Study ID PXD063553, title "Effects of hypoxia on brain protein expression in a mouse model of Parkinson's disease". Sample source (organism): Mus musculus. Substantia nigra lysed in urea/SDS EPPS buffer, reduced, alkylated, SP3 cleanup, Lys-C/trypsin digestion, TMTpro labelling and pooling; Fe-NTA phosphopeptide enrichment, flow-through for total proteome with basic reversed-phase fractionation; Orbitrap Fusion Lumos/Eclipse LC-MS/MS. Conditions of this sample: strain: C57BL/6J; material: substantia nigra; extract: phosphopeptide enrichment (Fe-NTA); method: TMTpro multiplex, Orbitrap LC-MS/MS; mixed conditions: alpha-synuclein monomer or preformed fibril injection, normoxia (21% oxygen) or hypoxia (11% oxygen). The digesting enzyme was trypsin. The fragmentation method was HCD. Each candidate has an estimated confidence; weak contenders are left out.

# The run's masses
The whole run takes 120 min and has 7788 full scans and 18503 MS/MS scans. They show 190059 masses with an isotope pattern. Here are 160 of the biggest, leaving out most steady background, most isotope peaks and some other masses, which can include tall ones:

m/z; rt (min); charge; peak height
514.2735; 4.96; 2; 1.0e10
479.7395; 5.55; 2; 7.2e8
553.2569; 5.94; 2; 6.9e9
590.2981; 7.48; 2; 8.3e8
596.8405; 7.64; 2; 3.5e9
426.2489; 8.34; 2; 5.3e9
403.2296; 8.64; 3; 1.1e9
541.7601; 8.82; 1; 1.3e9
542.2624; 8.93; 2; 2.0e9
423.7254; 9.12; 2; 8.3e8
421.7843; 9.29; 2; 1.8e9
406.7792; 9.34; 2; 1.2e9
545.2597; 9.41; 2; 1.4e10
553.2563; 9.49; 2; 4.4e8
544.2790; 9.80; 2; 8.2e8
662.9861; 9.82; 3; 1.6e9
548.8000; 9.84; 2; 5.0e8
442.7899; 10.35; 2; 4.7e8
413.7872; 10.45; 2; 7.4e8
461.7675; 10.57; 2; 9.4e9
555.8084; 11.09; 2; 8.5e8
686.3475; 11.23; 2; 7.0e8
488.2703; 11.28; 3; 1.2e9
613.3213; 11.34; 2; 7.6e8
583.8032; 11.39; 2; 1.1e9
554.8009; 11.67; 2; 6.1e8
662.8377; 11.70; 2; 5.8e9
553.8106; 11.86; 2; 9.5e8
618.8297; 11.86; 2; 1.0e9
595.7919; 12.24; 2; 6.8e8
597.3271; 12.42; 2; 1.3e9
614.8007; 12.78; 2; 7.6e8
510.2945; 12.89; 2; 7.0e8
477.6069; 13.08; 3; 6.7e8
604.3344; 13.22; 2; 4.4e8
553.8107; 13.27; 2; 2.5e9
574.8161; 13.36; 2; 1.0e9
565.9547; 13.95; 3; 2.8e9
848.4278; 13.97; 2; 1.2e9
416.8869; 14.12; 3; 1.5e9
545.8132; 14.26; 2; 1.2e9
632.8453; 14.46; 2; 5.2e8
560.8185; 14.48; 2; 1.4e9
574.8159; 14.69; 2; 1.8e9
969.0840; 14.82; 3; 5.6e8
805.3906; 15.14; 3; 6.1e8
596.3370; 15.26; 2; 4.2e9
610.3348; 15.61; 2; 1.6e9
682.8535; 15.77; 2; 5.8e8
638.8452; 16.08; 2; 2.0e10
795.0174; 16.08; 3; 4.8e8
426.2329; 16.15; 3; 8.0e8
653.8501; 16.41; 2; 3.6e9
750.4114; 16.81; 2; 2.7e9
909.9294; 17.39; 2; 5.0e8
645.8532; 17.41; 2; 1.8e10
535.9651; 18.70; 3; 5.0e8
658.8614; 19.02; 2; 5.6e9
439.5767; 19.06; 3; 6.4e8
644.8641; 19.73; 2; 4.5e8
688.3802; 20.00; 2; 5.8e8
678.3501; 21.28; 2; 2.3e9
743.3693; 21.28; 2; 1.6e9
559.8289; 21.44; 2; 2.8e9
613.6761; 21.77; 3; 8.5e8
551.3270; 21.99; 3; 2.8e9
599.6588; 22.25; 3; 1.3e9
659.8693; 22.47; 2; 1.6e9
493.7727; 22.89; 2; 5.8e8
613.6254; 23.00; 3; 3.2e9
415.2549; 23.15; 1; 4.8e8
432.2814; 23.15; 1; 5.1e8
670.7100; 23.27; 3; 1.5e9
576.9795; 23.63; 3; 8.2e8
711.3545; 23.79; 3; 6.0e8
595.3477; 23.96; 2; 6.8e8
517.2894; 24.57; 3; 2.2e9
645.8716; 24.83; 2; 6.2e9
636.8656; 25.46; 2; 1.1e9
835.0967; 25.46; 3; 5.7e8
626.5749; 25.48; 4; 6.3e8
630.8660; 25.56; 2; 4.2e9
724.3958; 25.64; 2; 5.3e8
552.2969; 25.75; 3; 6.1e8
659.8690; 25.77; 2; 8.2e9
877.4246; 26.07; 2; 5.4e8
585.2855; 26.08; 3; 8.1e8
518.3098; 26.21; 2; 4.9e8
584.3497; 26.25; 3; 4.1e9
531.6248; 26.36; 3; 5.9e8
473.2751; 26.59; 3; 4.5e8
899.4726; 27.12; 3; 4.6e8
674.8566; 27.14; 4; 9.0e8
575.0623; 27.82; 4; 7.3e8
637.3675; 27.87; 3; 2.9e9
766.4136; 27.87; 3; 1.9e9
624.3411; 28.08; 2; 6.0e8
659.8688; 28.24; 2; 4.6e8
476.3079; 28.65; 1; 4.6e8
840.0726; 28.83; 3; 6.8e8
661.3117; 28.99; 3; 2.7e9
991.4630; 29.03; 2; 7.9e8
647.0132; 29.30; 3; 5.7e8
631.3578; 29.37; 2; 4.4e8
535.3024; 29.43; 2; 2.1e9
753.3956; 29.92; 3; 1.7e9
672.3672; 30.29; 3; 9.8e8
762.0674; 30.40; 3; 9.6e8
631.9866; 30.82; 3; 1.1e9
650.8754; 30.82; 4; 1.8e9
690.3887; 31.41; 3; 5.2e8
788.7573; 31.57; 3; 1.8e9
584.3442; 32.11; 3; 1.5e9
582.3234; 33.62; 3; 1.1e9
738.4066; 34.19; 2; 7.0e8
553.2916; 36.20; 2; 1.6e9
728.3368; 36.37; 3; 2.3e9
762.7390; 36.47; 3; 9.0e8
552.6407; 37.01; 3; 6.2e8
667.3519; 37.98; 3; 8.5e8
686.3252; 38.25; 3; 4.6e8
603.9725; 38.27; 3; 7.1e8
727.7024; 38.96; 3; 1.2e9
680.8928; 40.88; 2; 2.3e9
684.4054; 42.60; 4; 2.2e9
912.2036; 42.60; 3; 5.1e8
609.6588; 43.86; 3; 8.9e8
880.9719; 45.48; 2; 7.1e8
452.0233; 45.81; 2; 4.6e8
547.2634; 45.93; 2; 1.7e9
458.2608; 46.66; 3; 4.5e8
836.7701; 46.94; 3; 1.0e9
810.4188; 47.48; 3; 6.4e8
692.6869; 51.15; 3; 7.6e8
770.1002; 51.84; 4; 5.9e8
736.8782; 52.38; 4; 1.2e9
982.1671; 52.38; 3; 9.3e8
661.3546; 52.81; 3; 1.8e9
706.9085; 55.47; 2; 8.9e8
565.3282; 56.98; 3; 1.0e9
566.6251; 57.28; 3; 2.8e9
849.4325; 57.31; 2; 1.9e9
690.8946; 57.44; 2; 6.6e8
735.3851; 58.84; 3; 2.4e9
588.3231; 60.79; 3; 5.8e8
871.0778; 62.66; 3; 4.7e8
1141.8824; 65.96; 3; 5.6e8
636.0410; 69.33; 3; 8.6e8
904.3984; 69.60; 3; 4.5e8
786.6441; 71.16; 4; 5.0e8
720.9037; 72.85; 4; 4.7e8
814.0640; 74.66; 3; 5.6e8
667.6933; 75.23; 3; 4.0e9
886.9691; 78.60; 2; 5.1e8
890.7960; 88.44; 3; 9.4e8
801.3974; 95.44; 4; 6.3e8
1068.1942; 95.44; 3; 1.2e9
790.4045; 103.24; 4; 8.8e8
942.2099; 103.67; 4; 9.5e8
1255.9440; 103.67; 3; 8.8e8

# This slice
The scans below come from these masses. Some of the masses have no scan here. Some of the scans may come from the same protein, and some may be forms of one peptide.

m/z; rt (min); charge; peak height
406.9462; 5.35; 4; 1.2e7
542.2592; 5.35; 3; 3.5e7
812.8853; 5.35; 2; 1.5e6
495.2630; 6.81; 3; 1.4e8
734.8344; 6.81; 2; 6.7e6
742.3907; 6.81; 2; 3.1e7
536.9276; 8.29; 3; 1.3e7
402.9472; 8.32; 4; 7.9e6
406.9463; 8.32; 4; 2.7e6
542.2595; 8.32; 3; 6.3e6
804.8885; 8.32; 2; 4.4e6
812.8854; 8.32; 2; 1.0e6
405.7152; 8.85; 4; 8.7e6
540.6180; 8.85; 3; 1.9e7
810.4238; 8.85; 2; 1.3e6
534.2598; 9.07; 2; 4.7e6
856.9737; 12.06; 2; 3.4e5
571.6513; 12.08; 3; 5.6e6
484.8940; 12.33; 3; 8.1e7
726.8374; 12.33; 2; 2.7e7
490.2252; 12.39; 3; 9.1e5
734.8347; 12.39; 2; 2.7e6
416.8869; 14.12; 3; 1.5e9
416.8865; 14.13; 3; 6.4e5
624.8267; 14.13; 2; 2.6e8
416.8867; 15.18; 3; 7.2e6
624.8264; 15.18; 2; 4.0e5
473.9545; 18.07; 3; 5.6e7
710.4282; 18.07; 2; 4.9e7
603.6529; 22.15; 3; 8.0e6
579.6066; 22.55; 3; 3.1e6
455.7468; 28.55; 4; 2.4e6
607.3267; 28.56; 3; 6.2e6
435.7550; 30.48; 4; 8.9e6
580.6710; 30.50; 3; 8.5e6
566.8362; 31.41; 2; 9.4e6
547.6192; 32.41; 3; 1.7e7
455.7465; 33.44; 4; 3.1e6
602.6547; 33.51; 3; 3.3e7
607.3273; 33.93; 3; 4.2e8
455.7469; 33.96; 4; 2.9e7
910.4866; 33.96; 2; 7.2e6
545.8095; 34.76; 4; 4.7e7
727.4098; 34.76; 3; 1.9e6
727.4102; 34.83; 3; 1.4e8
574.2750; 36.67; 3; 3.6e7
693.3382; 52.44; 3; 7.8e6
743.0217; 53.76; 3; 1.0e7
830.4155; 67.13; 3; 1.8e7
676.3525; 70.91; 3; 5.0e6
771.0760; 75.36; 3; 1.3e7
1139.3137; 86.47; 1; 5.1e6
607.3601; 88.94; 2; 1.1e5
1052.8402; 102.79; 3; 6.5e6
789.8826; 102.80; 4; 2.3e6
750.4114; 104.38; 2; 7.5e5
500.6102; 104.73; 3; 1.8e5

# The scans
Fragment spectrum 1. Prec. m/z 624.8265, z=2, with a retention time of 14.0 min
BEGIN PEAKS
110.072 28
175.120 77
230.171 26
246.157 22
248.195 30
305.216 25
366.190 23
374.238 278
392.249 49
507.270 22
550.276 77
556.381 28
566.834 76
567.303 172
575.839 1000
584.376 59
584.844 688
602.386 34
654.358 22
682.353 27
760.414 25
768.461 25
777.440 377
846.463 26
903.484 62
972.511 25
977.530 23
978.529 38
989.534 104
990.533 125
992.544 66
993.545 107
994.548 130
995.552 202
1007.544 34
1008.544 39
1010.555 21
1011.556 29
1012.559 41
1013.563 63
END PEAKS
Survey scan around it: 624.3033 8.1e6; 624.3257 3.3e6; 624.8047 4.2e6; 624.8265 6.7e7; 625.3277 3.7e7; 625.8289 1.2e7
Peaks accounted for: 175.120 y1, 246.157 y2, 567.303 y5, 777.440 y7, 682.353 b3, 366.190 y3-NH3, 550.276 y5-NH3, 760.414 y7-NH3, 584.376 b3-H3PO4, 768.461 b5-H3PO4, 654.358 a3, 575.839 p-H3PO4 2+, 110.072 Imm-H, 305.216 intact tag
Best candidate: (+304.21)-S(+79.97)PLPSHAR - confident, 99%

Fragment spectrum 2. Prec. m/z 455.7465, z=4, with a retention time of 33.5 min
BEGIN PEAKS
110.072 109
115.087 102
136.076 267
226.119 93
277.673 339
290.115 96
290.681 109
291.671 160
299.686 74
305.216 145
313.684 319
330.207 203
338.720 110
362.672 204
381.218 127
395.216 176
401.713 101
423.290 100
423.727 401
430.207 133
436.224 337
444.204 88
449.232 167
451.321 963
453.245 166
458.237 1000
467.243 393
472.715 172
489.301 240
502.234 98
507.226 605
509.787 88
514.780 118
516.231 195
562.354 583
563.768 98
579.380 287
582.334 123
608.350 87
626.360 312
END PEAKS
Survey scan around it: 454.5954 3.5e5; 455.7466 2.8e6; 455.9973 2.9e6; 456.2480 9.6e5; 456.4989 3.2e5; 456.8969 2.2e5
Peaks accounted for: 451.321 y1, 579.380 y2, 338.720 y3 2+, 362.672 b3 2+, 444.204 b4 2+, 472.715 b5 2+, 516.231 b6 2+, 562.354 y2-NH3, 330.207 y3-NH3 2+, 608.350 y8-H2O 2+, 489.301 b2-H3PO4, 626.360 b3-H3PO4, 313.684 b3-H3PO4 2+, 395.216 b4-H3PO4 2+, 423.727 b5-H3PO4 2+, 467.243 b6-H3PO4 2+, 507.226 b6-H2O 2+, 563.768 b7-H2O 2+, 458.237 a1, 226.119 PQ internal, 110.072 Imm-H, 136.076 Imm-Y, 305.216 intact tag
Best candidate: (+304.21)-T(+79.97)THYGSLPQK(+304.21) - likely, 70%; else (+304.21)-TT(+79.97)HYGSLPQK(+304.21) - unlikely, 25%
Localization is not certain.

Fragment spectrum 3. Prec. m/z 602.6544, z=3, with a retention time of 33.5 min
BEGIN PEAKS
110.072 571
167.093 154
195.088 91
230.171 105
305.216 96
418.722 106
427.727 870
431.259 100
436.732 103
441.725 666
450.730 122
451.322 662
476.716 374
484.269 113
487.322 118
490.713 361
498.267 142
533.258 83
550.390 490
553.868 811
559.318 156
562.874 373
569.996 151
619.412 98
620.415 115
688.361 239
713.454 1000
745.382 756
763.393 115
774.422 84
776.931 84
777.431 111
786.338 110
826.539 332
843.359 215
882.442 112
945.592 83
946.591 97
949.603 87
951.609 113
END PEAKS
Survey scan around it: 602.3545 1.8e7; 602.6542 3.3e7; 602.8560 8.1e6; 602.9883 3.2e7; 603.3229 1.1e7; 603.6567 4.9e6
Peaks accounted for: 451.322 y1, 550.390 y2, 713.454 y3, 826.539 y4, 786.338 b4, 843.359 b5, 490.713 b6 2+, 431.259 b2-H3PO4, 559.318 b3-H3PO4, 688.361 b4-H3PO4, 745.382 b5-H3PO4, 882.442 b6-H3PO4, 441.725 b6-H3PO4 2+, 498.267 b7-H3PO4 2+, 569.996 p-H3PO4 3+, 167.093 GH-CO internal, 195.088 GH internal, 110.072 Imm-H, 305.216 intact tag
Best candidate: (+304.21)-GS(+79.97)QEGHIYVK(+304.21) - confident, 99%

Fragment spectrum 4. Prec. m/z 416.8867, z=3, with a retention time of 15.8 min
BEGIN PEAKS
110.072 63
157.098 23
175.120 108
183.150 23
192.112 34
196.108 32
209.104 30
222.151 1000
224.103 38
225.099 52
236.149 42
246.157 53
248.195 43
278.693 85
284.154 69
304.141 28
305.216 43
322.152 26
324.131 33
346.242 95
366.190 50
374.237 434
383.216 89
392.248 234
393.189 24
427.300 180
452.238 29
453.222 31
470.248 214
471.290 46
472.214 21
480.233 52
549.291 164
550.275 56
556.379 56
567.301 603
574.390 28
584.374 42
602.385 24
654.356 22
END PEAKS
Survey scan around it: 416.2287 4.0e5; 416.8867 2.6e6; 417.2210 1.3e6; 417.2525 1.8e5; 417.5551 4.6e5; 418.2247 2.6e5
The same neutral mass as scan 1, at another charge, but 2 min later. The peaks in common include that scan's y1, y2 and y5.
Peaks accounted for: 175.120 y1, 246.157 y2, 383.216 y3, 192.112 y3 2+, 470.248 y4, 567.301 y5, 284.154 y5 2+, 472.214 b1, 366.190 y3-NH3, 452.238 y4-H2O, 453.222 y4-NH3, 549.291 y5-H2O, 550.275 y5-NH3, 471.290 b2-H3PO4, 584.374 b3-H3PO4, 654.356 a3, 304.141 PSH-H2O internal, 322.152 PSH internal, 393.189 PSHA internal, 110.072 Imm-H, 305.216 intact tag
Best candidate: (+304.21)-S(+79.97)PLPSHAR - confident, 99%

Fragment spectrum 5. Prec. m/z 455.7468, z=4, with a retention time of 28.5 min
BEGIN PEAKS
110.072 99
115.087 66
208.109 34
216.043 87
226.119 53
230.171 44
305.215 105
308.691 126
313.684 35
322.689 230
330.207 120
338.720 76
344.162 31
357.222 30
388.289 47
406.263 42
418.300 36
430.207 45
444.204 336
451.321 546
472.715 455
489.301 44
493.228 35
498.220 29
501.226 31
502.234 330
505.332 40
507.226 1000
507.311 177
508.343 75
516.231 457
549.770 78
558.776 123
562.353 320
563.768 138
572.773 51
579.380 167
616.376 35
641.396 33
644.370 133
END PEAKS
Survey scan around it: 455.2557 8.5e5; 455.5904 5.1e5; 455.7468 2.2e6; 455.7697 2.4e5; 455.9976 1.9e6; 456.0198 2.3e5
Peaks accounted for: 451.321 y1, 579.380 y2, 338.720 y3 2+, 406.263 b1, 507.311 b2, 644.370 b3, 322.689 b3 2+, 444.204 b4 2+, 472.715 b5 2+, 516.231 b6 2+, 572.773 b7 2+, 562.353 y2-NH3, 330.207 y3-NH3 2+, 489.301 b2-H2O, 313.684 b3-H2O 2+, 507.226 b6-H2O 2+, 563.768 b7-H2O 2+, 616.376 a3, 226.119 PQ internal, 110.072 Imm-H, 216.043 Imm-Y(ph), 305.215 intact tag
Best candidate: (+304.21)-TTHY(+79.97)GSLPQK(+304.21) - confident, 98%

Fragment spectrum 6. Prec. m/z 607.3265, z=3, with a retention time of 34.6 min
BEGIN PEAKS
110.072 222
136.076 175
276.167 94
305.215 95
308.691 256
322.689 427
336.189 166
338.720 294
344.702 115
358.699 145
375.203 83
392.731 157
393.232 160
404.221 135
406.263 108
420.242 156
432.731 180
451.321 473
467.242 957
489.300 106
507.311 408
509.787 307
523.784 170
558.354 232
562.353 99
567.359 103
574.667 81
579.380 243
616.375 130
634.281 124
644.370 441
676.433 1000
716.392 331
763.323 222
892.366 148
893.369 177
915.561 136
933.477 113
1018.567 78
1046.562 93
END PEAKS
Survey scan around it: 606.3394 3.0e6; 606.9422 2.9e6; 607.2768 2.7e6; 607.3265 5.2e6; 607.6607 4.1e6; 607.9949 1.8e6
The same neutral mass as scan 5, in a different charge state, but 6 min later. A modification may sit on another residue here, which would move the fragments between the two sites. Shared peaks include that scan's b1, b2, b3, b3 2+, y1, y2 and y3 2+.
Peaks accounted for: 451.321 y1, 579.380 y2, 676.433 y3, 338.720 y3 2+, 406.263 b1, 507.311 b2, 644.370 b3, 322.689 b3 2+, 404.221 b4 2+, 432.731 b5 2+, 562.353 y2-NH3, 915.561 y6-H3PO4, 489.300 b2-H2O, 933.477 b6-H3PO4, 467.242 b6-H3PO4 2+, 1046.562 b7-H3PO4, 523.784 b7-H3PO4 2+, 616.375 a3, 574.667 p-H3PO4 3+, 110.072 Imm-H, 136.076 Imm-Y, 305.215 intact tag
Best candidate: (+304.21)-TTHYGS(+79.97)LPQK(+304.21) - confident, 99%

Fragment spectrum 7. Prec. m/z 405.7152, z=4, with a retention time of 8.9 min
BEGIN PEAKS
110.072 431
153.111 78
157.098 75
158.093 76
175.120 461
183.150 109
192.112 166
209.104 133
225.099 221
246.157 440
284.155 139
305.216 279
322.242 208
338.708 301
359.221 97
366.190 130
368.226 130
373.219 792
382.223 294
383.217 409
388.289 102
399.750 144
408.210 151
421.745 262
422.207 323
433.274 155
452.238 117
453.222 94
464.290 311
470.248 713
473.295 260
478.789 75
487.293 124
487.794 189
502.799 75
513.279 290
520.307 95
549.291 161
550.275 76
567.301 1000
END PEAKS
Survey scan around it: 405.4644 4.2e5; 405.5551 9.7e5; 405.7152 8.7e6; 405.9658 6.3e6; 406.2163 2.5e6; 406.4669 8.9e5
Relative to scan 1, the neutral mass is about 371.19 Da heavier. Shared peaks include scan 1's y1, y2 and y5.
Peaks accounted for: 175.120 y1, 246.157 y2, 383.217 y3, 192.112 y3 2+, 470.248 y4, 567.301 y5, 284.155 y5 2+, 433.274 b1, 520.307 b2, 338.708 b3 2+, 422.207 b4 2+, 158.093 y1-NH3, 366.190 y3-NH3, 452.238 y4-H2O, 453.222 y4-NH3, 549.291 y5-H2O, 550.275 y5-NH3, 373.219 b4-H3PO4 2+, 421.745 b5-H3PO4 2+, 209.104 HA internal, 225.099 SH internal, 110.072 Imm-H, 305.216 intact tag
Best candidate: (+304.21)-QSRS(+79.97)PLPSHAR - confident, 99%

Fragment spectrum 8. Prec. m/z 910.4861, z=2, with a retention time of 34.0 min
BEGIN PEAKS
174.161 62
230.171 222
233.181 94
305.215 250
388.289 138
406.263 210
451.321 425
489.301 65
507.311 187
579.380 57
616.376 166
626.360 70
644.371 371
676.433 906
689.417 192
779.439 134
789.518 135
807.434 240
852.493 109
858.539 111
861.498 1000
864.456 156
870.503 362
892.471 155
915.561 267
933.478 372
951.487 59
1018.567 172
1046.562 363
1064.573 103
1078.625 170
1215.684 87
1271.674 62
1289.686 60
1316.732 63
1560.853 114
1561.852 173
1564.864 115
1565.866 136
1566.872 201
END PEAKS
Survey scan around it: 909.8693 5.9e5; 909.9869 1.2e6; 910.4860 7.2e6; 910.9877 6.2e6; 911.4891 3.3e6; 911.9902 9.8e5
The same neutral mass as scan 6, at another charge. Shared peaks include scan 6's b1, b2, b3, y1, y2 and y3.
Peaks accounted for: 451.321 y1, 579.380 y2, 676.433 y3, 789.518 y4, 406.263 b1, 507.311 b2, 644.371 b3, 807.434 b4, 864.456 b5, 858.539 y5-H3PO4, 915.561 y6-H3PO4, 1078.625 y7-H3PO4, 1215.684 y8-H3PO4, 1316.732 y9-H3PO4, 489.301 b2-H2O, 626.360 b3-H2O, 933.478 b6-H3PO4, 1046.562 b7-H3PO4, 1271.674 b9-H3PO4, 616.376 a3, 779.439 a4, 861.498 p-H3PO4 2+, 305.215 intact tag
Best candidate: (+304.21)-TTHYGS(+79.97)LPQK(+304.21) - confident, 99%

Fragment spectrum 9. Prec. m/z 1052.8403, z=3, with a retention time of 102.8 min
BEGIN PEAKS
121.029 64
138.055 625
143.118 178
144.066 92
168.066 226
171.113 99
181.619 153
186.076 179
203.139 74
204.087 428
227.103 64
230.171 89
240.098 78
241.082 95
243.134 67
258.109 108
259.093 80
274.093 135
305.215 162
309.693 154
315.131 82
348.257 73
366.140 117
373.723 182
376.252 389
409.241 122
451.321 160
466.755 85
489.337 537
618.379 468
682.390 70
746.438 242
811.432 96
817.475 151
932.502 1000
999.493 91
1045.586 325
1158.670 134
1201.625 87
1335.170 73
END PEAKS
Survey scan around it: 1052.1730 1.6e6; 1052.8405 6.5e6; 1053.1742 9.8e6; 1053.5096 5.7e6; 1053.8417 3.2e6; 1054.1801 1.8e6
Peaks accounted for: 203.139 y2, 1201.625 y11, 376.252 b1, 489.337 b2, 618.379 b3, 746.438 b4, 817.475 b5, 932.502 b6, 1045.586 b7, 1158.670 b8, 348.257 a1, 143.118 GL-CO internal, 171.113 GL internal, 240.098 EQ-H2O internal, 241.082 EE-H2O internal, 243.134 IE internal, 258.109 EQ internal, 259.093 EE internal, 315.131 QAD internal, 682.390 PRSVLE internal, 305.215 intact tag
Best candidate: (+304.21)-AIEQADLLQEEDES(+79.97)PRSVLEEMGLA - probable, 85%

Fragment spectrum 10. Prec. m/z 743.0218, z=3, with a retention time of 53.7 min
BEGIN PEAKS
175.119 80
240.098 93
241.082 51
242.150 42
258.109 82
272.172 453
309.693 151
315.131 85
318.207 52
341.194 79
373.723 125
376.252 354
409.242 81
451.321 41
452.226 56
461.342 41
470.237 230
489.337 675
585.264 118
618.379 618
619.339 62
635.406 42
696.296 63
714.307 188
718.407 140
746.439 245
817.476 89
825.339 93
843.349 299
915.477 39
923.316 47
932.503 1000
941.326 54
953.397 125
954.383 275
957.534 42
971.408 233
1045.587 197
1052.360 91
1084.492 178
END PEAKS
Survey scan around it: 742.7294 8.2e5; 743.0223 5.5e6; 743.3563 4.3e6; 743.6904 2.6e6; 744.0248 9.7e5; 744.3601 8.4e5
Compared with scan 9, this peptide measures about 929.46 Da lighter. Shared peaks include scan 9's b1, b2, b3, b4, b5, b6 and b7. Moved by the same mass: scan 9's y11 to 272.172 (y2 here).
Peaks accounted for: 175.119 y1, 272.172 y2, 941.326 y7, 376.252 b1, 489.337 b2, 618.379 b3, 746.439 b4, 817.476 b5, 932.503 b6, 1045.587 b7, 341.194 y3-H3PO4, 470.237 y4-H3PO4, 585.264 y5-H3PO4, 714.307 y6-H3PO4, 843.349 y7-H3PO4, 923.316 y7-H2O, 971.408 y8-H3PO4, 1052.360 y8-NH3, 1084.492 y9-H3PO4, 915.477 b6-NH3, 461.342 a2, 240.098 EQ-H2O internal, 242.150 LQ internal, 258.109 EQ internal, 315.131 QAD internal
Best candidate: (+304.21)-AIEQADLLQEEDES(+79.97)PR - confident, 99%

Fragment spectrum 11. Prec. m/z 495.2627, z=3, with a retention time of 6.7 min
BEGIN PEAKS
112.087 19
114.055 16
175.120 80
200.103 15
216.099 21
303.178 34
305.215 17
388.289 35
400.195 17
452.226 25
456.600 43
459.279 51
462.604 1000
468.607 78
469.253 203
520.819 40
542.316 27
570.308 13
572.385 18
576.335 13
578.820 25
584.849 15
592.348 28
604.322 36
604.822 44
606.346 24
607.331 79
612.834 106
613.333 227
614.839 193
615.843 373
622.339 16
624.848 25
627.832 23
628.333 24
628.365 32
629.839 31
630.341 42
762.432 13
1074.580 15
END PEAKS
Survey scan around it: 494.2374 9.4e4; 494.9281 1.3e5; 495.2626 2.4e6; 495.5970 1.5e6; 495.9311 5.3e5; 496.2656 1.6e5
Peaks accounted for: 175.120 y1, 303.178 y2, 114.055 b1, 459.279 b5 2+, 469.253 y4-H3PO4, 542.316 b7-H3PO4 2+, 606.346 b8-H3PO4 2+, 462.604 p-H3PO4 3+, 216.099 SQ internal, 112.087 Imm-R-NH3, 305.215 intact tag
Best candidate: (+42.01)-ASQK(+304.21)RPS(+79.97)QR - confident, 98%

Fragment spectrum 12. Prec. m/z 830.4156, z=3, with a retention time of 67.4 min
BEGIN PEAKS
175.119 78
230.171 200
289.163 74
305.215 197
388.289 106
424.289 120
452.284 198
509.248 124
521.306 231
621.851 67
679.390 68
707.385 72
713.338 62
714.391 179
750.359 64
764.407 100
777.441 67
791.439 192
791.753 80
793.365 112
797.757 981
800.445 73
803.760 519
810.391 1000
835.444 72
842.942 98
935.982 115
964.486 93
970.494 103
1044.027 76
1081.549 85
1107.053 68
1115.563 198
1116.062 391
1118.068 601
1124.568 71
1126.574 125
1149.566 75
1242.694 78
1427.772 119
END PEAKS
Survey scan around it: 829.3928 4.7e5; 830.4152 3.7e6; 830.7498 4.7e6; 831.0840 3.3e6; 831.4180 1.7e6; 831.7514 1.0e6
Peaks accounted for: 175.119 y1, 289.163 y3, 509.248 y5, 713.338 y7, 810.391 y8, 1242.694 y9, 621.851 y9 2+, 1427.772 y11, 714.391 y11 2+, 842.942 y14 2+, 935.982 y15 2+, 452.284 b1, 793.365 y8-NH3, 970.494 y16-H3PO4 2+, 521.306 b2-H3PO4, 707.385 b3-H3PO4, 764.407 b4-H3PO4, 835.444 b5-H3PO4, 964.486 b6-H3PO4, 1149.566 b8-H3PO4, 791.439 b9-H3PO4 2+, 424.289 a1, 797.757 p-H3PO4 3+, 305.215 intact tag
Best candidate: (+304.21)-FS(+79.97)WGAEGQK(+304.21)PGFGYGGR - confident, 99%

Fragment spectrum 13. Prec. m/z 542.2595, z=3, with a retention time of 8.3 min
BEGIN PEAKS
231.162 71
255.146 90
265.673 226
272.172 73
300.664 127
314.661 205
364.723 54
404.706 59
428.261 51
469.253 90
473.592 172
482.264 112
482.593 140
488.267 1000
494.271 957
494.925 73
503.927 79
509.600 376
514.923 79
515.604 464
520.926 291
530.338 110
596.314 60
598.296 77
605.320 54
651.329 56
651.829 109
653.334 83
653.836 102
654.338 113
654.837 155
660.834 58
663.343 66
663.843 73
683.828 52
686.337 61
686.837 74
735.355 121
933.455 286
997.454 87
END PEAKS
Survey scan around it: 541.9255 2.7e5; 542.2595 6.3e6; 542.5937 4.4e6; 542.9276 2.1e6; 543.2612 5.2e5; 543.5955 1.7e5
Peaks accounted for: 272.172 y2, 997.454 y8, 231.162 b1 2+, 314.661 b2 2+, 255.146 y2-NH3, 469.253 y4-CH4SO, 598.296 y5-CH4SO, 735.355 y6-CH4SO, 933.455 y8-CH4SO, 530.338 b2-H3PO4, 265.673 b2-H3PO4 2+, 364.723 b4-H3PO4 2+, 404.706 b4-H2O 2+, 509.600 p-H3PO4 3+, 520.926 p-CH4SO 3+
Best candidate: (+304.21)-RS(+79.97)PTHEM(+15.99)NPR - probable, 90%

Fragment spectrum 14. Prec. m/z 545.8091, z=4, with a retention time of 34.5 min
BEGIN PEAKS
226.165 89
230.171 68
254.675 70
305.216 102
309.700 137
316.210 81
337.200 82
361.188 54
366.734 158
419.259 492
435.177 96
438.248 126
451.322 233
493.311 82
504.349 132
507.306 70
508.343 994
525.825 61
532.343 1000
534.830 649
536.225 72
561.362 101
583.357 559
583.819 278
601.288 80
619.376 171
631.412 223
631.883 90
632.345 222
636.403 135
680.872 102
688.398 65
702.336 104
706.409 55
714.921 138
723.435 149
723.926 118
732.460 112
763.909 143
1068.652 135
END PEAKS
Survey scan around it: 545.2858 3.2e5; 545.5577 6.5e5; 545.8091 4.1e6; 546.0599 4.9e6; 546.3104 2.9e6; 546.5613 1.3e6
Peaks accounted for: 451.322 y1, 226.165 y1 2+, 508.343 y2, 254.675 y2 2+, 636.403 y3, 723.435 y4, 419.259 b1, 532.343 b2, 631.412 b3, 732.460 b4, 493.311 b6 2+, 583.819 b7 2+, 632.345 b8 2+, 680.872 b9 2+, 619.376 y3-NH3, 706.409 y4-NH3, 1068.652 b7-H3PO4, 534.830 b7-H3PO4 2+, 583.357 b8-H3PO4 2+, 631.883 b9-H3PO4 2+, 723.926 b11-H3PO4 2+, 763.909 b11-H2O 2+, 504.349 a2, 435.177 PRT(+79.97) internal, 536.225 TPRT(+79.97) internal, 305.216 intact tag
Best candidate: (+304.21)-NIVTPRT(+79.97)PPPSQGK(+304.21) - confident, 99%

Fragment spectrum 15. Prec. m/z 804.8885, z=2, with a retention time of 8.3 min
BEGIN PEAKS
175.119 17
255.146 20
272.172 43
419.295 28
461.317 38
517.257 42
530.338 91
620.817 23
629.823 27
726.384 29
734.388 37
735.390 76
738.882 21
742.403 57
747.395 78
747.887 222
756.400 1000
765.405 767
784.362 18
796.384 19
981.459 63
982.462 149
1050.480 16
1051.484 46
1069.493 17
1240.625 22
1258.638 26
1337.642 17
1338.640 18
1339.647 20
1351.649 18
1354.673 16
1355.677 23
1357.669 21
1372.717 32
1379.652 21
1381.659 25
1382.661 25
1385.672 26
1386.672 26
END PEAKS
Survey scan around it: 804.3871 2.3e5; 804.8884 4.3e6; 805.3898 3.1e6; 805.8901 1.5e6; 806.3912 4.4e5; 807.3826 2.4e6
Peaks accounted for: 175.119 y1, 272.172 y2, 517.257 y4, 981.459 y8, 461.317 b1, 255.146 y2-NH3, 1050.480 y9-H3PO4, 530.338 b2-H3PO4
Best candidate: (+304.21)-RS(+79.97)PTHEMNPR - probable, 90%

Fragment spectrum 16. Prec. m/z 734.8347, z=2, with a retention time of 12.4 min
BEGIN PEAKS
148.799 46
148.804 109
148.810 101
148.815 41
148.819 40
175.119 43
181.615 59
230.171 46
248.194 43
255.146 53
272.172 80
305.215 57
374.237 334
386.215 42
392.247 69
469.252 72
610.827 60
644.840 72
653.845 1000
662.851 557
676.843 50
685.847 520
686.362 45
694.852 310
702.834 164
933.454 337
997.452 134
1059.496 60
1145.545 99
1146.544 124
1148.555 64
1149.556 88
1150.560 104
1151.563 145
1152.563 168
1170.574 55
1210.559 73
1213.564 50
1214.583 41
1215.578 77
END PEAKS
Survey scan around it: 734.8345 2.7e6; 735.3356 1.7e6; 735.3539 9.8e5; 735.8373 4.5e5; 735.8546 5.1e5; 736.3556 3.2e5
Peaks accounted for: 175.119 y1, 272.172 y2, 386.215 y3, 997.452 y8, 255.146 y2-NH3, 469.252 y4-CH4SO, 933.454 y8-CH4SO, 685.847 p-H3PO4 2+, 702.834 p-CH4SO 2+, 305.215 intact tag
Best candidate: (+304.21)-S(+79.97)PTHEM(+15.99)NPR - confident, 98%

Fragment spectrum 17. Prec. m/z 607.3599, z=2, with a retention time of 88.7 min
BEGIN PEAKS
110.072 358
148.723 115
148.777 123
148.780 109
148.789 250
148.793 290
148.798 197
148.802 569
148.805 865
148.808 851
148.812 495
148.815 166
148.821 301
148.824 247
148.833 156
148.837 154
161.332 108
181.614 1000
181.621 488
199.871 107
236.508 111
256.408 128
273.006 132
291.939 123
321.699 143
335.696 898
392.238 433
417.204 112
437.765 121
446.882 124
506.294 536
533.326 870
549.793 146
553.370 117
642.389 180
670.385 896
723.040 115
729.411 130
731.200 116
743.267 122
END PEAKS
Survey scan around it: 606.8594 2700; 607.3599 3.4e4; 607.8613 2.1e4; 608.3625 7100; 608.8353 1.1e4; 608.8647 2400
Peaks accounted for: 533.326 b2, 670.385 b3, 392.238 b4 2+, 506.294 b6 2+, 642.389 a3, 110.072 Imm-H
Best candidate: (+304.21)-IDHILDAL - unlikely, 35%

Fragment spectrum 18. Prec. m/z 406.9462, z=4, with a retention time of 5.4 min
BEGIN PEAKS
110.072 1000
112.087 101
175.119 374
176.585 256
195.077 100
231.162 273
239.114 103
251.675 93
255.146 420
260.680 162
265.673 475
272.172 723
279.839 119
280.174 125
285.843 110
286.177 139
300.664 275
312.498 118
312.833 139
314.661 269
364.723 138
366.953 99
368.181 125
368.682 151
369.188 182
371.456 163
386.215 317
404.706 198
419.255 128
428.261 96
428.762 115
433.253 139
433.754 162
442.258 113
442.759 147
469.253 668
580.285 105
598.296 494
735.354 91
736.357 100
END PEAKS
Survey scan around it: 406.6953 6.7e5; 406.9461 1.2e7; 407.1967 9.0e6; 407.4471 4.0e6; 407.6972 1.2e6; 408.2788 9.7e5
The same neutral mass as scan 13, at another charge, but 3 min earlier. The peaks in common include that scan's b1 2+, b2 2+ and y2.
Peaks accounted for: 175.119 y1, 272.172 y2, 386.215 y3, 231.162 b1 2+, 314.661 b2 2+, 255.146 y2-NH3, 369.188 y3-NH3, 469.253 y4-CH4SO, 598.296 y5-CH4SO, 735.354 y6-CH4SO, 265.673 b2-H3PO4 2+, 364.723 b4-H3PO4 2+, 404.706 b4-H2O 2+, 433.253 b5-H3PO4 2+, 239.114 TH internal, 110.072 Imm-H, 112.087 Imm-R-NH3
Best candidate: (+304.21)-RS(+79.97)PTHEM(+15.99)NPR - confident, 98%

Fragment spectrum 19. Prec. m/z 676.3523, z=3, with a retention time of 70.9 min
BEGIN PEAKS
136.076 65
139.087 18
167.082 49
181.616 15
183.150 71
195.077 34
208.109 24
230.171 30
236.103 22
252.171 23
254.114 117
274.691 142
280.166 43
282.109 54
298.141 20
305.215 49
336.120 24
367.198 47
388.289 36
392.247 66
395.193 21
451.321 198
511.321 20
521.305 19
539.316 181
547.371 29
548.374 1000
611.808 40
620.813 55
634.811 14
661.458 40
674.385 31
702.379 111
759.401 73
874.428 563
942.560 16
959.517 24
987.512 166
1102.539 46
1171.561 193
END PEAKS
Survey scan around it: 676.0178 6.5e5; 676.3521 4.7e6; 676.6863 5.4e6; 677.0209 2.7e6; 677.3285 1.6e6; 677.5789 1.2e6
Peaks accounted for: 451.321 y1, 548.374 y2, 274.691 y2 2+, 661.458 y3, 392.247 b1, 539.316 b2, 702.379 b3, 759.401 b4, 874.428 b5, 987.512 b6, 1102.539 b7, 942.560 y6-H3PO4, 521.305 b2-H2O, 1171.561 b8-H3PO4, 511.321 a2, 674.385 a3, 959.517 a6, 336.120 YGD internal, 136.076 Imm-Y, 305.215 intact tag
Best candidate: (+304.21)-SFYGDLDS(+79.97)PLPK(+304.21) - confident, 99%

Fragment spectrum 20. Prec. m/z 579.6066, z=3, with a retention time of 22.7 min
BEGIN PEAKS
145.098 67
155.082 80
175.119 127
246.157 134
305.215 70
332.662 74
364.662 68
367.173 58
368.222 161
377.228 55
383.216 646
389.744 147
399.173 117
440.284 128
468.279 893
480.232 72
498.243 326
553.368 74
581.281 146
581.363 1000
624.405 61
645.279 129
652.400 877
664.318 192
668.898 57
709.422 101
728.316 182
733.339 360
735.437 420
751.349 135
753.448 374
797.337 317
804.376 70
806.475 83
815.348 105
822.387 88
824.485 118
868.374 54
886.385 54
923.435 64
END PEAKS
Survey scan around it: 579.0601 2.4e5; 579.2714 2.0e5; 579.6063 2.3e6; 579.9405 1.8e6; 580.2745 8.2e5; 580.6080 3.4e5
Peaks accounted for: 175.119 y1, 246.157 y2, 383.216 y3, 498.243 y4, 645.279 y5, 468.279 b1, 581.363 b2, 652.400 b3, 753.448 b4, 824.485 b5, 480.232 y4-H2O, 581.281 y5-CH4SO, 728.316 y6-H3PO4, 364.662 y6-H3PO4 2+, 815.348 y7-H3PO4, 886.385 y8-H3PO4, 735.437 b4-H2O, 806.475 b5-H2O, 440.284 a1, 553.368 a2, 624.405 a3, 305.215 intact tag
Best candidate: (+304.21)-YLATAST(+79.97)M(+15.99)DHAR - probable, 95%

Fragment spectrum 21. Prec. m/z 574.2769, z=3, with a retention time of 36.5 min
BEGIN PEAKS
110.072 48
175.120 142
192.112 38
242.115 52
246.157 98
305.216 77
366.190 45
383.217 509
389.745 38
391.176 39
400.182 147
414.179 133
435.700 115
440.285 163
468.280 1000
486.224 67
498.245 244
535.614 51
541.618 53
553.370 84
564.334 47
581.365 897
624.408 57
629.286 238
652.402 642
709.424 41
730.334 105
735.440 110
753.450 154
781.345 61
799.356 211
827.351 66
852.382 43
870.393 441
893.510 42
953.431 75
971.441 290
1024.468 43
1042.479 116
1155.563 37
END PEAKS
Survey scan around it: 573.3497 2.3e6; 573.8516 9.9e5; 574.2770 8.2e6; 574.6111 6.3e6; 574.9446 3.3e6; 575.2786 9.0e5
Relative to scan 20, the neutral mass is about 15.99 Da lighter. Shared peaks include that scan's b1, b2, b3, b4, y1, y2, y3 and y4. Shifted by that mass: scan 20's y5 to 629.286.
Peaks accounted for: 175.120 y1, 246.157 y2, 383.217 y3, 192.112 y3 2+, 498.245 y4, 629.286 y5, 730.334 y6, 468.280 b1, 581.365 b2, 652.402 b3, 753.450 b4, 366.190 y3-NH3, 799.356 y7-H3PO4, 400.182 y7-H3PO4 2+, 870.393 y8-H3PO4, 435.700 y8-H3PO4 2+, 971.441 y9-H3PO4, 486.224 y9-H3PO4 2+, 1042.479 y10-H3PO4, 1155.563 y11-H3PO4, 735.440 b4-H2O, 893.510 b6-H3PO4, 440.285 a1, 553.370 a2, 624.408 a3, 541.618 p-H3PO4 3+, 110.072 Imm-H, 305.216 intact tag
Best candidate: (+304.21)-YLATAS(+79.97)TMDHAR - confident, 98%

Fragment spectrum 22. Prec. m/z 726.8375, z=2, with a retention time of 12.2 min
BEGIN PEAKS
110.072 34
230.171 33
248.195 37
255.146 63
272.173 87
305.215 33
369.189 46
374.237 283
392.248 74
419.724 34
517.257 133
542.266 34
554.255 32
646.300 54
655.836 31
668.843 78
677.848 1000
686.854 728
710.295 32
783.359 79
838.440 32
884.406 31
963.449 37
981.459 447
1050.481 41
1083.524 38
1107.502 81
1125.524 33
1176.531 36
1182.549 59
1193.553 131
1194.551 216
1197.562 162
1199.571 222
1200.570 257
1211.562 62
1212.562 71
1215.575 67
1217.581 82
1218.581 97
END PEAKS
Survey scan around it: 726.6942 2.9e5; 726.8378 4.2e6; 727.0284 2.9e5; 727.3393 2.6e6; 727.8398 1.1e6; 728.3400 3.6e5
Compared with scan 15, this peptide measures about 156.10 Da lighter. Shared peaks include that scan's y2, y4 and y8.
Peaks accounted for: 272.173 y2, 517.257 y4, 646.300 y5, 783.359 y6, 884.406 y7, 981.459 y8, 255.146 y2-NH3, 369.189 y3-NH3, 963.449 y8-H2O, 838.440 b5-H3PO4, 419.724 b5-H3PO4 2+, 1083.524 b7-H3PO4, 542.266 b7-H3PO4 2+, 677.848 p-H3PO4 2+, 710.295 PTHEMN internal, 110.072 Imm-H, 305.215 intact tag
Best candidate: (+304.21)-S(+79.97)PTHEMNPR - confident, 99%

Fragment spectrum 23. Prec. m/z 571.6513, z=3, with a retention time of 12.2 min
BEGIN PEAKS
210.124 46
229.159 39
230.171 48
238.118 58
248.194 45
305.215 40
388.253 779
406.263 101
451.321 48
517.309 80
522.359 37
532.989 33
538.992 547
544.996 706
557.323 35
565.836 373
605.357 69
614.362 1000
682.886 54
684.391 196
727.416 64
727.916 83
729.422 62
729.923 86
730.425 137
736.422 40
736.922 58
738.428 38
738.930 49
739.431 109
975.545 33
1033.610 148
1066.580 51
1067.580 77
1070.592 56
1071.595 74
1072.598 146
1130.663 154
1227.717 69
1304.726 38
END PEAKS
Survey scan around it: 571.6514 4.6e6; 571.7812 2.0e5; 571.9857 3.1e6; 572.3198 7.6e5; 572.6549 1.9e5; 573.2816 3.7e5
Peaks accounted for: 1033.610 y7, 517.309 y7 2+, 1130.663 y8, 565.836 y8 2+, 1227.717 y9, 614.362 y9 2+, 557.323 y8-NH3 2+, 605.357 y9-H2O 2+, 538.992 p-H3PO4 3+, 305.215 intact tag
Best candidate: (+304.21)-T(+79.97)PPPSQGK(+304.21)GR - probable, 90%

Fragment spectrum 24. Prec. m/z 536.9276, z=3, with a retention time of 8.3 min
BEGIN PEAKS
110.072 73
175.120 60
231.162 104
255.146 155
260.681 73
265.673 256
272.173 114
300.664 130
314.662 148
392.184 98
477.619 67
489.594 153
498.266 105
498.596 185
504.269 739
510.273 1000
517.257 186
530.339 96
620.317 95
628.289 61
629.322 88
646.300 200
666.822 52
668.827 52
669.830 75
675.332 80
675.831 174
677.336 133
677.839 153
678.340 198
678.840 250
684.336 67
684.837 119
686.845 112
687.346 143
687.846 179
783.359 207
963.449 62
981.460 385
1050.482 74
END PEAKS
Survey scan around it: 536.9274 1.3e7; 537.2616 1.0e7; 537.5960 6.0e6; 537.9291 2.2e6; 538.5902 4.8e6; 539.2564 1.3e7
The same neutral mass as scan 15, in a different charge state and at about the same time. Shared peaks include scan 15's y1, y2, y4 and y8.
Peaks accounted for: 175.120 y1, 272.173 y2, 517.257 y4, 646.300 y5, 783.359 y6, 392.184 y6 2+, 981.460 y8, 231.162 b1 2+, 314.662 b2 2+, 255.146 y2-NH3, 628.289 y5-H2O, 963.449 y8-H2O, 1050.482 y9-H3PO4, 530.339 b2-H3PO4, 265.673 b2-H3PO4 2+, 620.317 b8-H3PO4 2+, 504.269 p-H3PO4 3+, 110.072 Imm-H
Best candidate: (+304.21)-RS(+79.97)PTHEMNPR - confident, 99%

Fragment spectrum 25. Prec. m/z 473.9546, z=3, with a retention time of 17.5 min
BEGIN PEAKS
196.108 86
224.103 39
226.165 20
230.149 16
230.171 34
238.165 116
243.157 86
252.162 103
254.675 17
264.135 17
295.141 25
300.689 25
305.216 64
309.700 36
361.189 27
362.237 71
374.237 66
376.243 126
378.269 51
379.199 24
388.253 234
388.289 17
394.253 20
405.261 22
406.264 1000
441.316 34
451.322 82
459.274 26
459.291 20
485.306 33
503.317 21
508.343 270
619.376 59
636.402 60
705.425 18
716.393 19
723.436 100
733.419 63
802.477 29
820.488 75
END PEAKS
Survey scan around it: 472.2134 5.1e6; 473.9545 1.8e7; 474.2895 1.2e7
Compared with scan 14, the neutral mass is about 760.37 Da lighter. The peaks in common include that scan's y1, y1 2+, y2, y2 2+, y3 and y4.
Peaks accounted for: 451.322 y1, 226.165 y1 2+, 508.343 y2, 254.675 y2 2+, 636.402 y3, 723.436 y4, 820.488 y5, 459.274 y6 2+, 406.264 b1, 503.317 b2, 619.376 y3-NH3, 705.425 y4-H2O, 802.477 y5-H2O, 485.306 b2-H2O, 378.269 a1, 379.199 PPPS internal, 305.216 intact tag
Best candidate: (+304.21)-TPPPSQGK(+304.21) - confident, 99%

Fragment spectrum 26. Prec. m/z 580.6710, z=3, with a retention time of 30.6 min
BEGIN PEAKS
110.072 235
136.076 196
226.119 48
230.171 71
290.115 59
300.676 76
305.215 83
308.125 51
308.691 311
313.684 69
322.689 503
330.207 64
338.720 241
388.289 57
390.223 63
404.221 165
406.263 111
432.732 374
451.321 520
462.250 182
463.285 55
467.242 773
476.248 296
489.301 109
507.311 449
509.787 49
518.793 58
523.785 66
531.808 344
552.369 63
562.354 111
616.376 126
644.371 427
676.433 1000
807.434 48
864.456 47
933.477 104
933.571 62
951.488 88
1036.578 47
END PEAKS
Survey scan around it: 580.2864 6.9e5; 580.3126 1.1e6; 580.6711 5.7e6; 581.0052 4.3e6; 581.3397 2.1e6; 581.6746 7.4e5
Relative to scan 8, this peptide measures about 79.97 Da lighter. The peaks in common include that scan's b1, b2, b3, b4, b5, y1 and y3.
Peaks accounted for: 451.321 y1, 676.433 y3, 338.720 y3 2+, 933.571 y6, 406.263 b1, 507.311 b2, 644.371 b3, 322.689 b3 2+, 807.434 b4, 404.221 b4 2+, 864.456 b5, 432.732 b5 2+, 951.488 b6, 476.248 b6 2+, 562.354 y2-NH3, 330.207 y3-NH3 2+, 489.301 b2-H2O, 313.684 b3-H2O 2+, 933.477 b6-H2O, 467.242 b6-H2O 2+, 523.785 b7-H2O 2+, 616.376 a3, 226.119 PQ internal, 290.115 YGS-H2O internal, 308.125 YGS internal, 110.072 Imm-H, 136.076 Imm-Y, 305.215 intact tag
Best candidate: (+304.21)-TTHYGSLPQK(+304.21) - confident, 99%

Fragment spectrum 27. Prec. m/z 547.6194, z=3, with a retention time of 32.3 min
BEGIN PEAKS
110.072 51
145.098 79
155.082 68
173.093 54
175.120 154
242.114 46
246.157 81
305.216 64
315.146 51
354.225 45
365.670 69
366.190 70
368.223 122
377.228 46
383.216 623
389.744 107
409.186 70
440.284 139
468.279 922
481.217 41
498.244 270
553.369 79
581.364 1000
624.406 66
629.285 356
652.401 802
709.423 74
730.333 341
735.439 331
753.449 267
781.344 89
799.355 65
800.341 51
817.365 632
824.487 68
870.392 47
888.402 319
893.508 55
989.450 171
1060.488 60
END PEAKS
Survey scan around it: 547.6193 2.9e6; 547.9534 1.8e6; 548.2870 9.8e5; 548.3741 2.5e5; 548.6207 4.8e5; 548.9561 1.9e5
Relative to scan 21, this peptide measures about 79.97 Da lighter. Recurring here: that scan's b3, b4, y1, y2, y3, y4, y5 and y6.
Peaks accounted for: 175.120 y1, 246.157 y2, 383.216 y3, 498.244 y4, 629.285 y5, 315.146 y5 2+, 730.333 y6, 365.670 y6 2+, 817.365 y7, 409.186 y7 2+, 888.402 y8, 989.450 y9, 1060.488 y10, 468.279 b1, 581.364 b2, 652.401 b3, 753.449 b4, 824.487 b5, 366.190 y3-NH3, 481.217 y4-NH3, 799.355 y7-H2O, 800.341 y7-NH3, 870.392 y8-H2O, 735.439 b4-H2O, 893.508 b6-H2O, 440.284 a1, 553.369 a2, 624.406 a3, 145.098 AT-CO internal, 155.082 AT-H2O internal, 173.093 AT internal, 110.072 Imm-H, 305.216 intact tag
Best candidate: (+304.21)-YLATASTMDHAR - confident, 99%

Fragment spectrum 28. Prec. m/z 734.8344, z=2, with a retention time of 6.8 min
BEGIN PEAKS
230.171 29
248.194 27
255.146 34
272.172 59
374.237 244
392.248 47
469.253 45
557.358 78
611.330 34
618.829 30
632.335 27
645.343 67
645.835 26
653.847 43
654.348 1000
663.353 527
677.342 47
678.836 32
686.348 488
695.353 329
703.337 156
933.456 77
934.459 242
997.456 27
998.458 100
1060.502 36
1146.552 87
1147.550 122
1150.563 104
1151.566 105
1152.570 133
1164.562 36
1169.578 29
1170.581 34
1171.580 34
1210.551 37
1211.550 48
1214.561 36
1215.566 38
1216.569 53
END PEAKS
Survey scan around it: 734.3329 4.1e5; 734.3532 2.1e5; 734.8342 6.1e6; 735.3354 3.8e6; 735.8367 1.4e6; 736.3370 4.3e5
Peaks accounted for: 272.172 y2, 997.456 y8, 255.146 y2-NH3, 469.253 y4-CH4SO, 933.456 y8-CH4SO
Best candidate: (+304.21)-S(+79.97)PTHEM(+15.99)NPR - likely, 70%; else (+304.21)-SPT(+79.97)HEM(+15.99)NPR - unlikely, 20%
Localization is not certain.

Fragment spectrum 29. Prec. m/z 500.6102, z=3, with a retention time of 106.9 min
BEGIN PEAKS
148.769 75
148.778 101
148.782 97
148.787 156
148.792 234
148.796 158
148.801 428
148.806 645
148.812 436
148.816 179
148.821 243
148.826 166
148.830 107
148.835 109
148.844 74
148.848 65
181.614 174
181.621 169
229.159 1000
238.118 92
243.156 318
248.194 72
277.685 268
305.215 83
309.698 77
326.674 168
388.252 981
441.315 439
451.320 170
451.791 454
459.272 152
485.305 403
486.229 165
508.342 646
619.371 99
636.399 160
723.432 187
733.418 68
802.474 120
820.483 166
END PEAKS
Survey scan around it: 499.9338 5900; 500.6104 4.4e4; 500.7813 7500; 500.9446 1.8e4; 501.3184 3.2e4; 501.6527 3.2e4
Compared with scan 25, this peptide measures about 79.97 Da heavier. Recurring here: scan 25's y1, y2, y3, y4, y5 and y6 2+. Moved by the same mass: that scan's b1 to 486.229.
Peaks accounted for: 451.320 y1, 508.342 y2, 636.399 y3, 723.432 y4, 820.483 y5, 459.272 y6 2+, 486.229 b1, 619.371 y3-NH3, 802.474 y5-H2O, 485.305 b2-H3PO4, 305.215 intact tag
Best candidate: (+304.21)-T(+79.97)PPPSQGK(+304.21) - confident, 99%

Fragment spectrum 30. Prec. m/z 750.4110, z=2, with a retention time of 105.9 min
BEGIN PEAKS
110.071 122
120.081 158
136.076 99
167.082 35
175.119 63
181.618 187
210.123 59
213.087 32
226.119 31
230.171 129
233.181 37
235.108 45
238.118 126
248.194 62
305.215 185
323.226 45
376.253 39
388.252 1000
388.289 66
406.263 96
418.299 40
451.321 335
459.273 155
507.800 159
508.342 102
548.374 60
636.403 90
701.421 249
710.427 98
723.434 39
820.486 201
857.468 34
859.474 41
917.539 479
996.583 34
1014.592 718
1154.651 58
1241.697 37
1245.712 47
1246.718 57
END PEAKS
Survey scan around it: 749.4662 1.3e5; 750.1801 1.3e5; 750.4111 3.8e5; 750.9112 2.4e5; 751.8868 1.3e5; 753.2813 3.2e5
Same neutral mass as scan 29, in a different charge state. The peaks in common include that scan's y1, y2, y3, y4, y5 and y6 2+.
Peaks accounted for: 451.321 y1, 508.342 y2, 636.403 y3, 723.434 y4, 820.486 y5, 917.539 y6, 459.273 y6 2+, 1014.592 y7, 507.800 y7 2+, 996.583 y7-H2O, 701.421 p-H3PO4 2+, 305.215 intact tag
Best candidate: (+304.21)-T(+79.97)PPPSQGK(+304.21) - confident, 99%

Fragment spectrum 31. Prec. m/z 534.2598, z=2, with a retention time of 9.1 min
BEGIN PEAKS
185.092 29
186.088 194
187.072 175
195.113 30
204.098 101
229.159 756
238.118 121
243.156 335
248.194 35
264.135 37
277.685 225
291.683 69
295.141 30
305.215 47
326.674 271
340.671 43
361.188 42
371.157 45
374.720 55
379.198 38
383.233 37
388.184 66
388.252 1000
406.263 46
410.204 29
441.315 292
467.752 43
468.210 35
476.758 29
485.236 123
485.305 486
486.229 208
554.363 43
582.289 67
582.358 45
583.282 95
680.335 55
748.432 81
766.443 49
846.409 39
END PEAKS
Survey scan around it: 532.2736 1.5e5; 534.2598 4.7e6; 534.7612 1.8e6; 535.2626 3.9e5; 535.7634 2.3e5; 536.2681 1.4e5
Compared with scan 30, this peptide measures about 432.30 Da lighter. Moved by the same mass: scan 30's y3 to 204.098 (y2 here), y5 to 388.184 (y4 here), y6 to 485.236 (y5 here), y7 to 582.289 (y6 here).
Peaks accounted for: 204.098 y2, 388.184 y4, 485.236 y5, 582.289 y6, 486.229 b1, 583.282 b2, 680.335 b3, 186.088 y2-H2O, 187.072 y2-NH3, 371.157 y4-NH3, 468.210 y5-NH3, 485.305 b2-H3PO4, 582.358 b3-H3PO4, 766.443 b5-H3PO4, 846.409 b5-H2O, 379.198 PPPS internal, 410.204 PPSQ internal, 305.215 intact tag
Best candidate: (+304.21)-T(+79.97)PPPSQG - confident, 99%

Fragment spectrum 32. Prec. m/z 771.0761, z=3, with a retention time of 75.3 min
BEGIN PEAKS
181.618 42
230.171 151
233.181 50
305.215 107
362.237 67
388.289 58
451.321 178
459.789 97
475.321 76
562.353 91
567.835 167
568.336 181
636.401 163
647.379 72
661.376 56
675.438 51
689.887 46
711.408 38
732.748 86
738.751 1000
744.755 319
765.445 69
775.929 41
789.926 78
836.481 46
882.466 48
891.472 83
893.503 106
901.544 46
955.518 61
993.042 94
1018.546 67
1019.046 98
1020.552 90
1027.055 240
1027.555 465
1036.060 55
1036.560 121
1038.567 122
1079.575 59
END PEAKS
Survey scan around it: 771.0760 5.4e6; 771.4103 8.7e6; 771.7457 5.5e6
Peaks accounted for: 451.321 y1, 636.401 y3, 765.445 y4, 836.481 y5, 893.503 y6, 1079.575 y7, 362.237 b1, 475.321 b2, 562.353 b3, 675.438 b4, 459.789 b6 2+, 901.544 b6-NH3, 567.835 b8-H3PO4 2+, 305.215 intact tag, 568.336 b8-H3PO4 2+ iso1
Best candidate: (+304.21)-GLSLSRFS(+79.97)WGAEGQK(+304.21) - confident, 98%

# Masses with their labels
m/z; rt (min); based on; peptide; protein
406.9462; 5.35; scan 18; (+304.21)-RS(+79.97)PTHEM(+15.99)NPR; Opalin
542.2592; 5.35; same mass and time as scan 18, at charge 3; (+304.21)-RS(+79.97)PTHEM(+15.99)NPR; Opalin
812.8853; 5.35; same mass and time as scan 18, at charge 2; (+304.21)-RS(+79.97)PTHEM(+15.99)NPR; Opalin
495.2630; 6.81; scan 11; (+42.01)-ASQK(+304.21)RPS(+79.97)QR; Mbp (or a close relative)
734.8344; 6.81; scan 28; (+304.21)-S(+79.97)PTHEM(+15.99)NPR (site uncertain); Opalin
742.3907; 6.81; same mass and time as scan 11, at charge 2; (+42.01)-ASQK(+304.21)RPS(+79.97)QR; Mbp (or a close relative)
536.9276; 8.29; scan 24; (+304.21)-RS(+79.97)PTHEMNPR; Opalin
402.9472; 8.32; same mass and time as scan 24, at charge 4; (+304.21)-RS(+79.97)PTHEMNPR; Opalin
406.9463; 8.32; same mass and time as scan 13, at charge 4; (+304.21)-RS(+79.97)PTHEM(+15.99)NPR; Opalin
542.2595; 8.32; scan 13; (+304.21)-RS(+79.97)PTHEM(+15.99)NPR; Opalin
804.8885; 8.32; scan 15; (+304.21)-RS(+79.97)PTHEMNPR; Opalin
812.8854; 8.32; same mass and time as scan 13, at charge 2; (+304.21)-RS(+79.97)PTHEM(+15.99)NPR; Opalin
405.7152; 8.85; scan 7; (+304.21)-QSRS(+79.97)PLPSHAR; Mbp
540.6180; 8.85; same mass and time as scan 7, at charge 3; (+304.21)-QSRS(+79.97)PLPSHAR; Mbp
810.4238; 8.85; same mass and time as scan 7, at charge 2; (+304.21)-QSRS(+79.97)PLPSHAR; Mbp
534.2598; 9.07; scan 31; (+304.21)-T(+79.97)PPPSQG; Mbp (or a close relative)
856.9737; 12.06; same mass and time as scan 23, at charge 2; (+304.21)-T(+79.97)PPPSQGK(+304.21)GR; Mbp
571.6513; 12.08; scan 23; (+304.21)-T(+79.97)PPPSQGK(+304.21)GR; Mbp
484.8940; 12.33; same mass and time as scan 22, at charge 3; (+304.21)-S(+79.97)PTHEMNPR; Opalin
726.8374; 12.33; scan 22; (+304.21)-S(+79.97)PTHEMNPR; Opalin
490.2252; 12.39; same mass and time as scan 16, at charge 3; (+304.21)-S(+79.97)PTHEM(+15.99)NPR; Opalin
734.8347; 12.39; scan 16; (+304.21)-S(+79.97)PTHEM(+15.99)NPR; Opalin
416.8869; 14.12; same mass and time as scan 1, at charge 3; (+304.21)-S(+79.97)PLPSHAR; Mbp
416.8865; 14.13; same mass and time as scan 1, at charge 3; (+304.21)-S(+79.97)PLPSHAR; Mbp
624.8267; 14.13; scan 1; (+304.21)-S(+79.97)PLPSHAR; Mbp
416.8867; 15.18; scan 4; (+304.21)-S(+79.97)PLPSHAR; Mbp
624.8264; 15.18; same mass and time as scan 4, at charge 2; (+304.21)-S(+79.97)PLPSHAR; Mbp
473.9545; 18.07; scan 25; (+304.21)-TPPPSQGK(+304.21); Mbp (or a close relative)
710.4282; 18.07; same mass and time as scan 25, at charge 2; (+304.21)-TPPPSQGK(+304.21); Mbp (or a close relative)
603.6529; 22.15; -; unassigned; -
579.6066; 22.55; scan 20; (+304.21)-YLATAST(+79.97)M(+15.99)DHAR; Mbp (or a close relative)
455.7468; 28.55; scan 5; (+304.21)-TTHY(+79.97)GSLPQK(+304.21); Mbp (or a close relative)
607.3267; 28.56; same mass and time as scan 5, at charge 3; (+304.21)-TTHY(+79.97)GSLPQK(+304.21); Mbp (or a close relative)
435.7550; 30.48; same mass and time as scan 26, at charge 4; (+304.21)-TTHYGSLPQK(+304.21); Mbp (or a close relative)
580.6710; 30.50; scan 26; (+304.21)-TTHYGSLPQK(+304.21); Mbp (or a close relative)
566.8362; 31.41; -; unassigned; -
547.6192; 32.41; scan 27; (+304.21)-YLATASTMDHAR; Mbp (or a close relative)
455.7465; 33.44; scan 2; (+304.21)-T(+79.97)THYGSLPQK(+304.21) (site uncertain); Mbp (or a close relative)
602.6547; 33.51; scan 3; (+304.21)-GS(+79.97)QEGHIYVK(+304.21); Opalin
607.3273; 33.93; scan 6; (+304.21)-TTHYGS(+79.97)LPQK(+304.21); Mbp (or a close relative)
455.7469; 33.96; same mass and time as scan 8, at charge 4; (+304.21)-TTHYGS(+79.97)LPQK(+304.21); Mbp (or a close relative)
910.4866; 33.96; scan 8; (+304.21)-TTHYGS(+79.97)LPQK(+304.21); Mbp (or a close relative)
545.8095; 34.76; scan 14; (+304.21)-NIVTPRT(+79.97)PPPSQGK(+304.21); Mbp (or a close relative)
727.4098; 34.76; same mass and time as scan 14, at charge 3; (+304.21)-NIVTPRT(+79.97)PPPSQGK(+304.21); Mbp (or a close relative)
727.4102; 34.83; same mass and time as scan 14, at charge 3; (+304.21)-NIVTPRT(+79.97)PPPSQGK(+304.21); Mbp (or a close relative)
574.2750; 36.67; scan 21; (+304.21)-YLATAS(+79.97)TMDHAR; Mbp (or a close relative)
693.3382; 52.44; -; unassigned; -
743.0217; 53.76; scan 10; (+304.21)-AIEQADLLQEEDES(+79.97)PR; Ap1s1
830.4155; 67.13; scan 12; (+304.21)-FS(+79.97)WGAEGQK(+304.21)PGFGYGGR; Mbp (or a close relative)
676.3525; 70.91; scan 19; (+304.21)-SFYGDLDS(+79.97)PLPK(+304.21); Mtcl3
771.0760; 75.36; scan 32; (+304.21)-GLSLSRFS(+79.97)WGAEGQK(+304.21); Mbp (or a close relative)
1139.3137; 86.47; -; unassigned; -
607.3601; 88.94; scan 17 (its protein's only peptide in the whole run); (+304.21)-IDHILDAL (only a guess); Rpn1, if the peptide is right (rests on one peptide)
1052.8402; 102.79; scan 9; (+304.21)-AIEQADLLQEEDES(+79.97)PRSVLEEMGLA; Ap1s1
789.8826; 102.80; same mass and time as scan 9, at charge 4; (+304.21)-AIEQADLLQEEDES(+79.97)PRSVLEEMGLA; Ap1s1
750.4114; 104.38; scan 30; (+304.21)-T(+79.97)PPPSQGK(+304.21); Mbp (or a close relative)
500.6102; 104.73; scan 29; (+304.21)-T(+79.97)PPPSQGK(+304.21); Mbp (or a close relative)

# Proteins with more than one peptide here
- Scans 1, 2, 4, 5, 6, 7, 8, 11, 12, 14, 20, 21, 23, 25, 26, 27, 29, 30, 31 and 32: 11 peptides of Isoform 4 of Myelin basic protein (Mbp, P04370-4). These scans cover residues 2-10, 13-24, 63-73, 89-98 and 116-154 of its 195 residues. 8 of the peptides could also come from a close relative.
- Scans 3, 13, 15, 16, 18, 22, 24 and 28: 3 peptides of Opalin (Opalin, Q7M750). These scans cover residues 89-108 of its 143 residues.
- Scans 9 and 10: 2 peptides of AP-1 complex subunit sigma-1A (Ap1s1, P61967). These scans cover residues 134-158 of its 158 residues.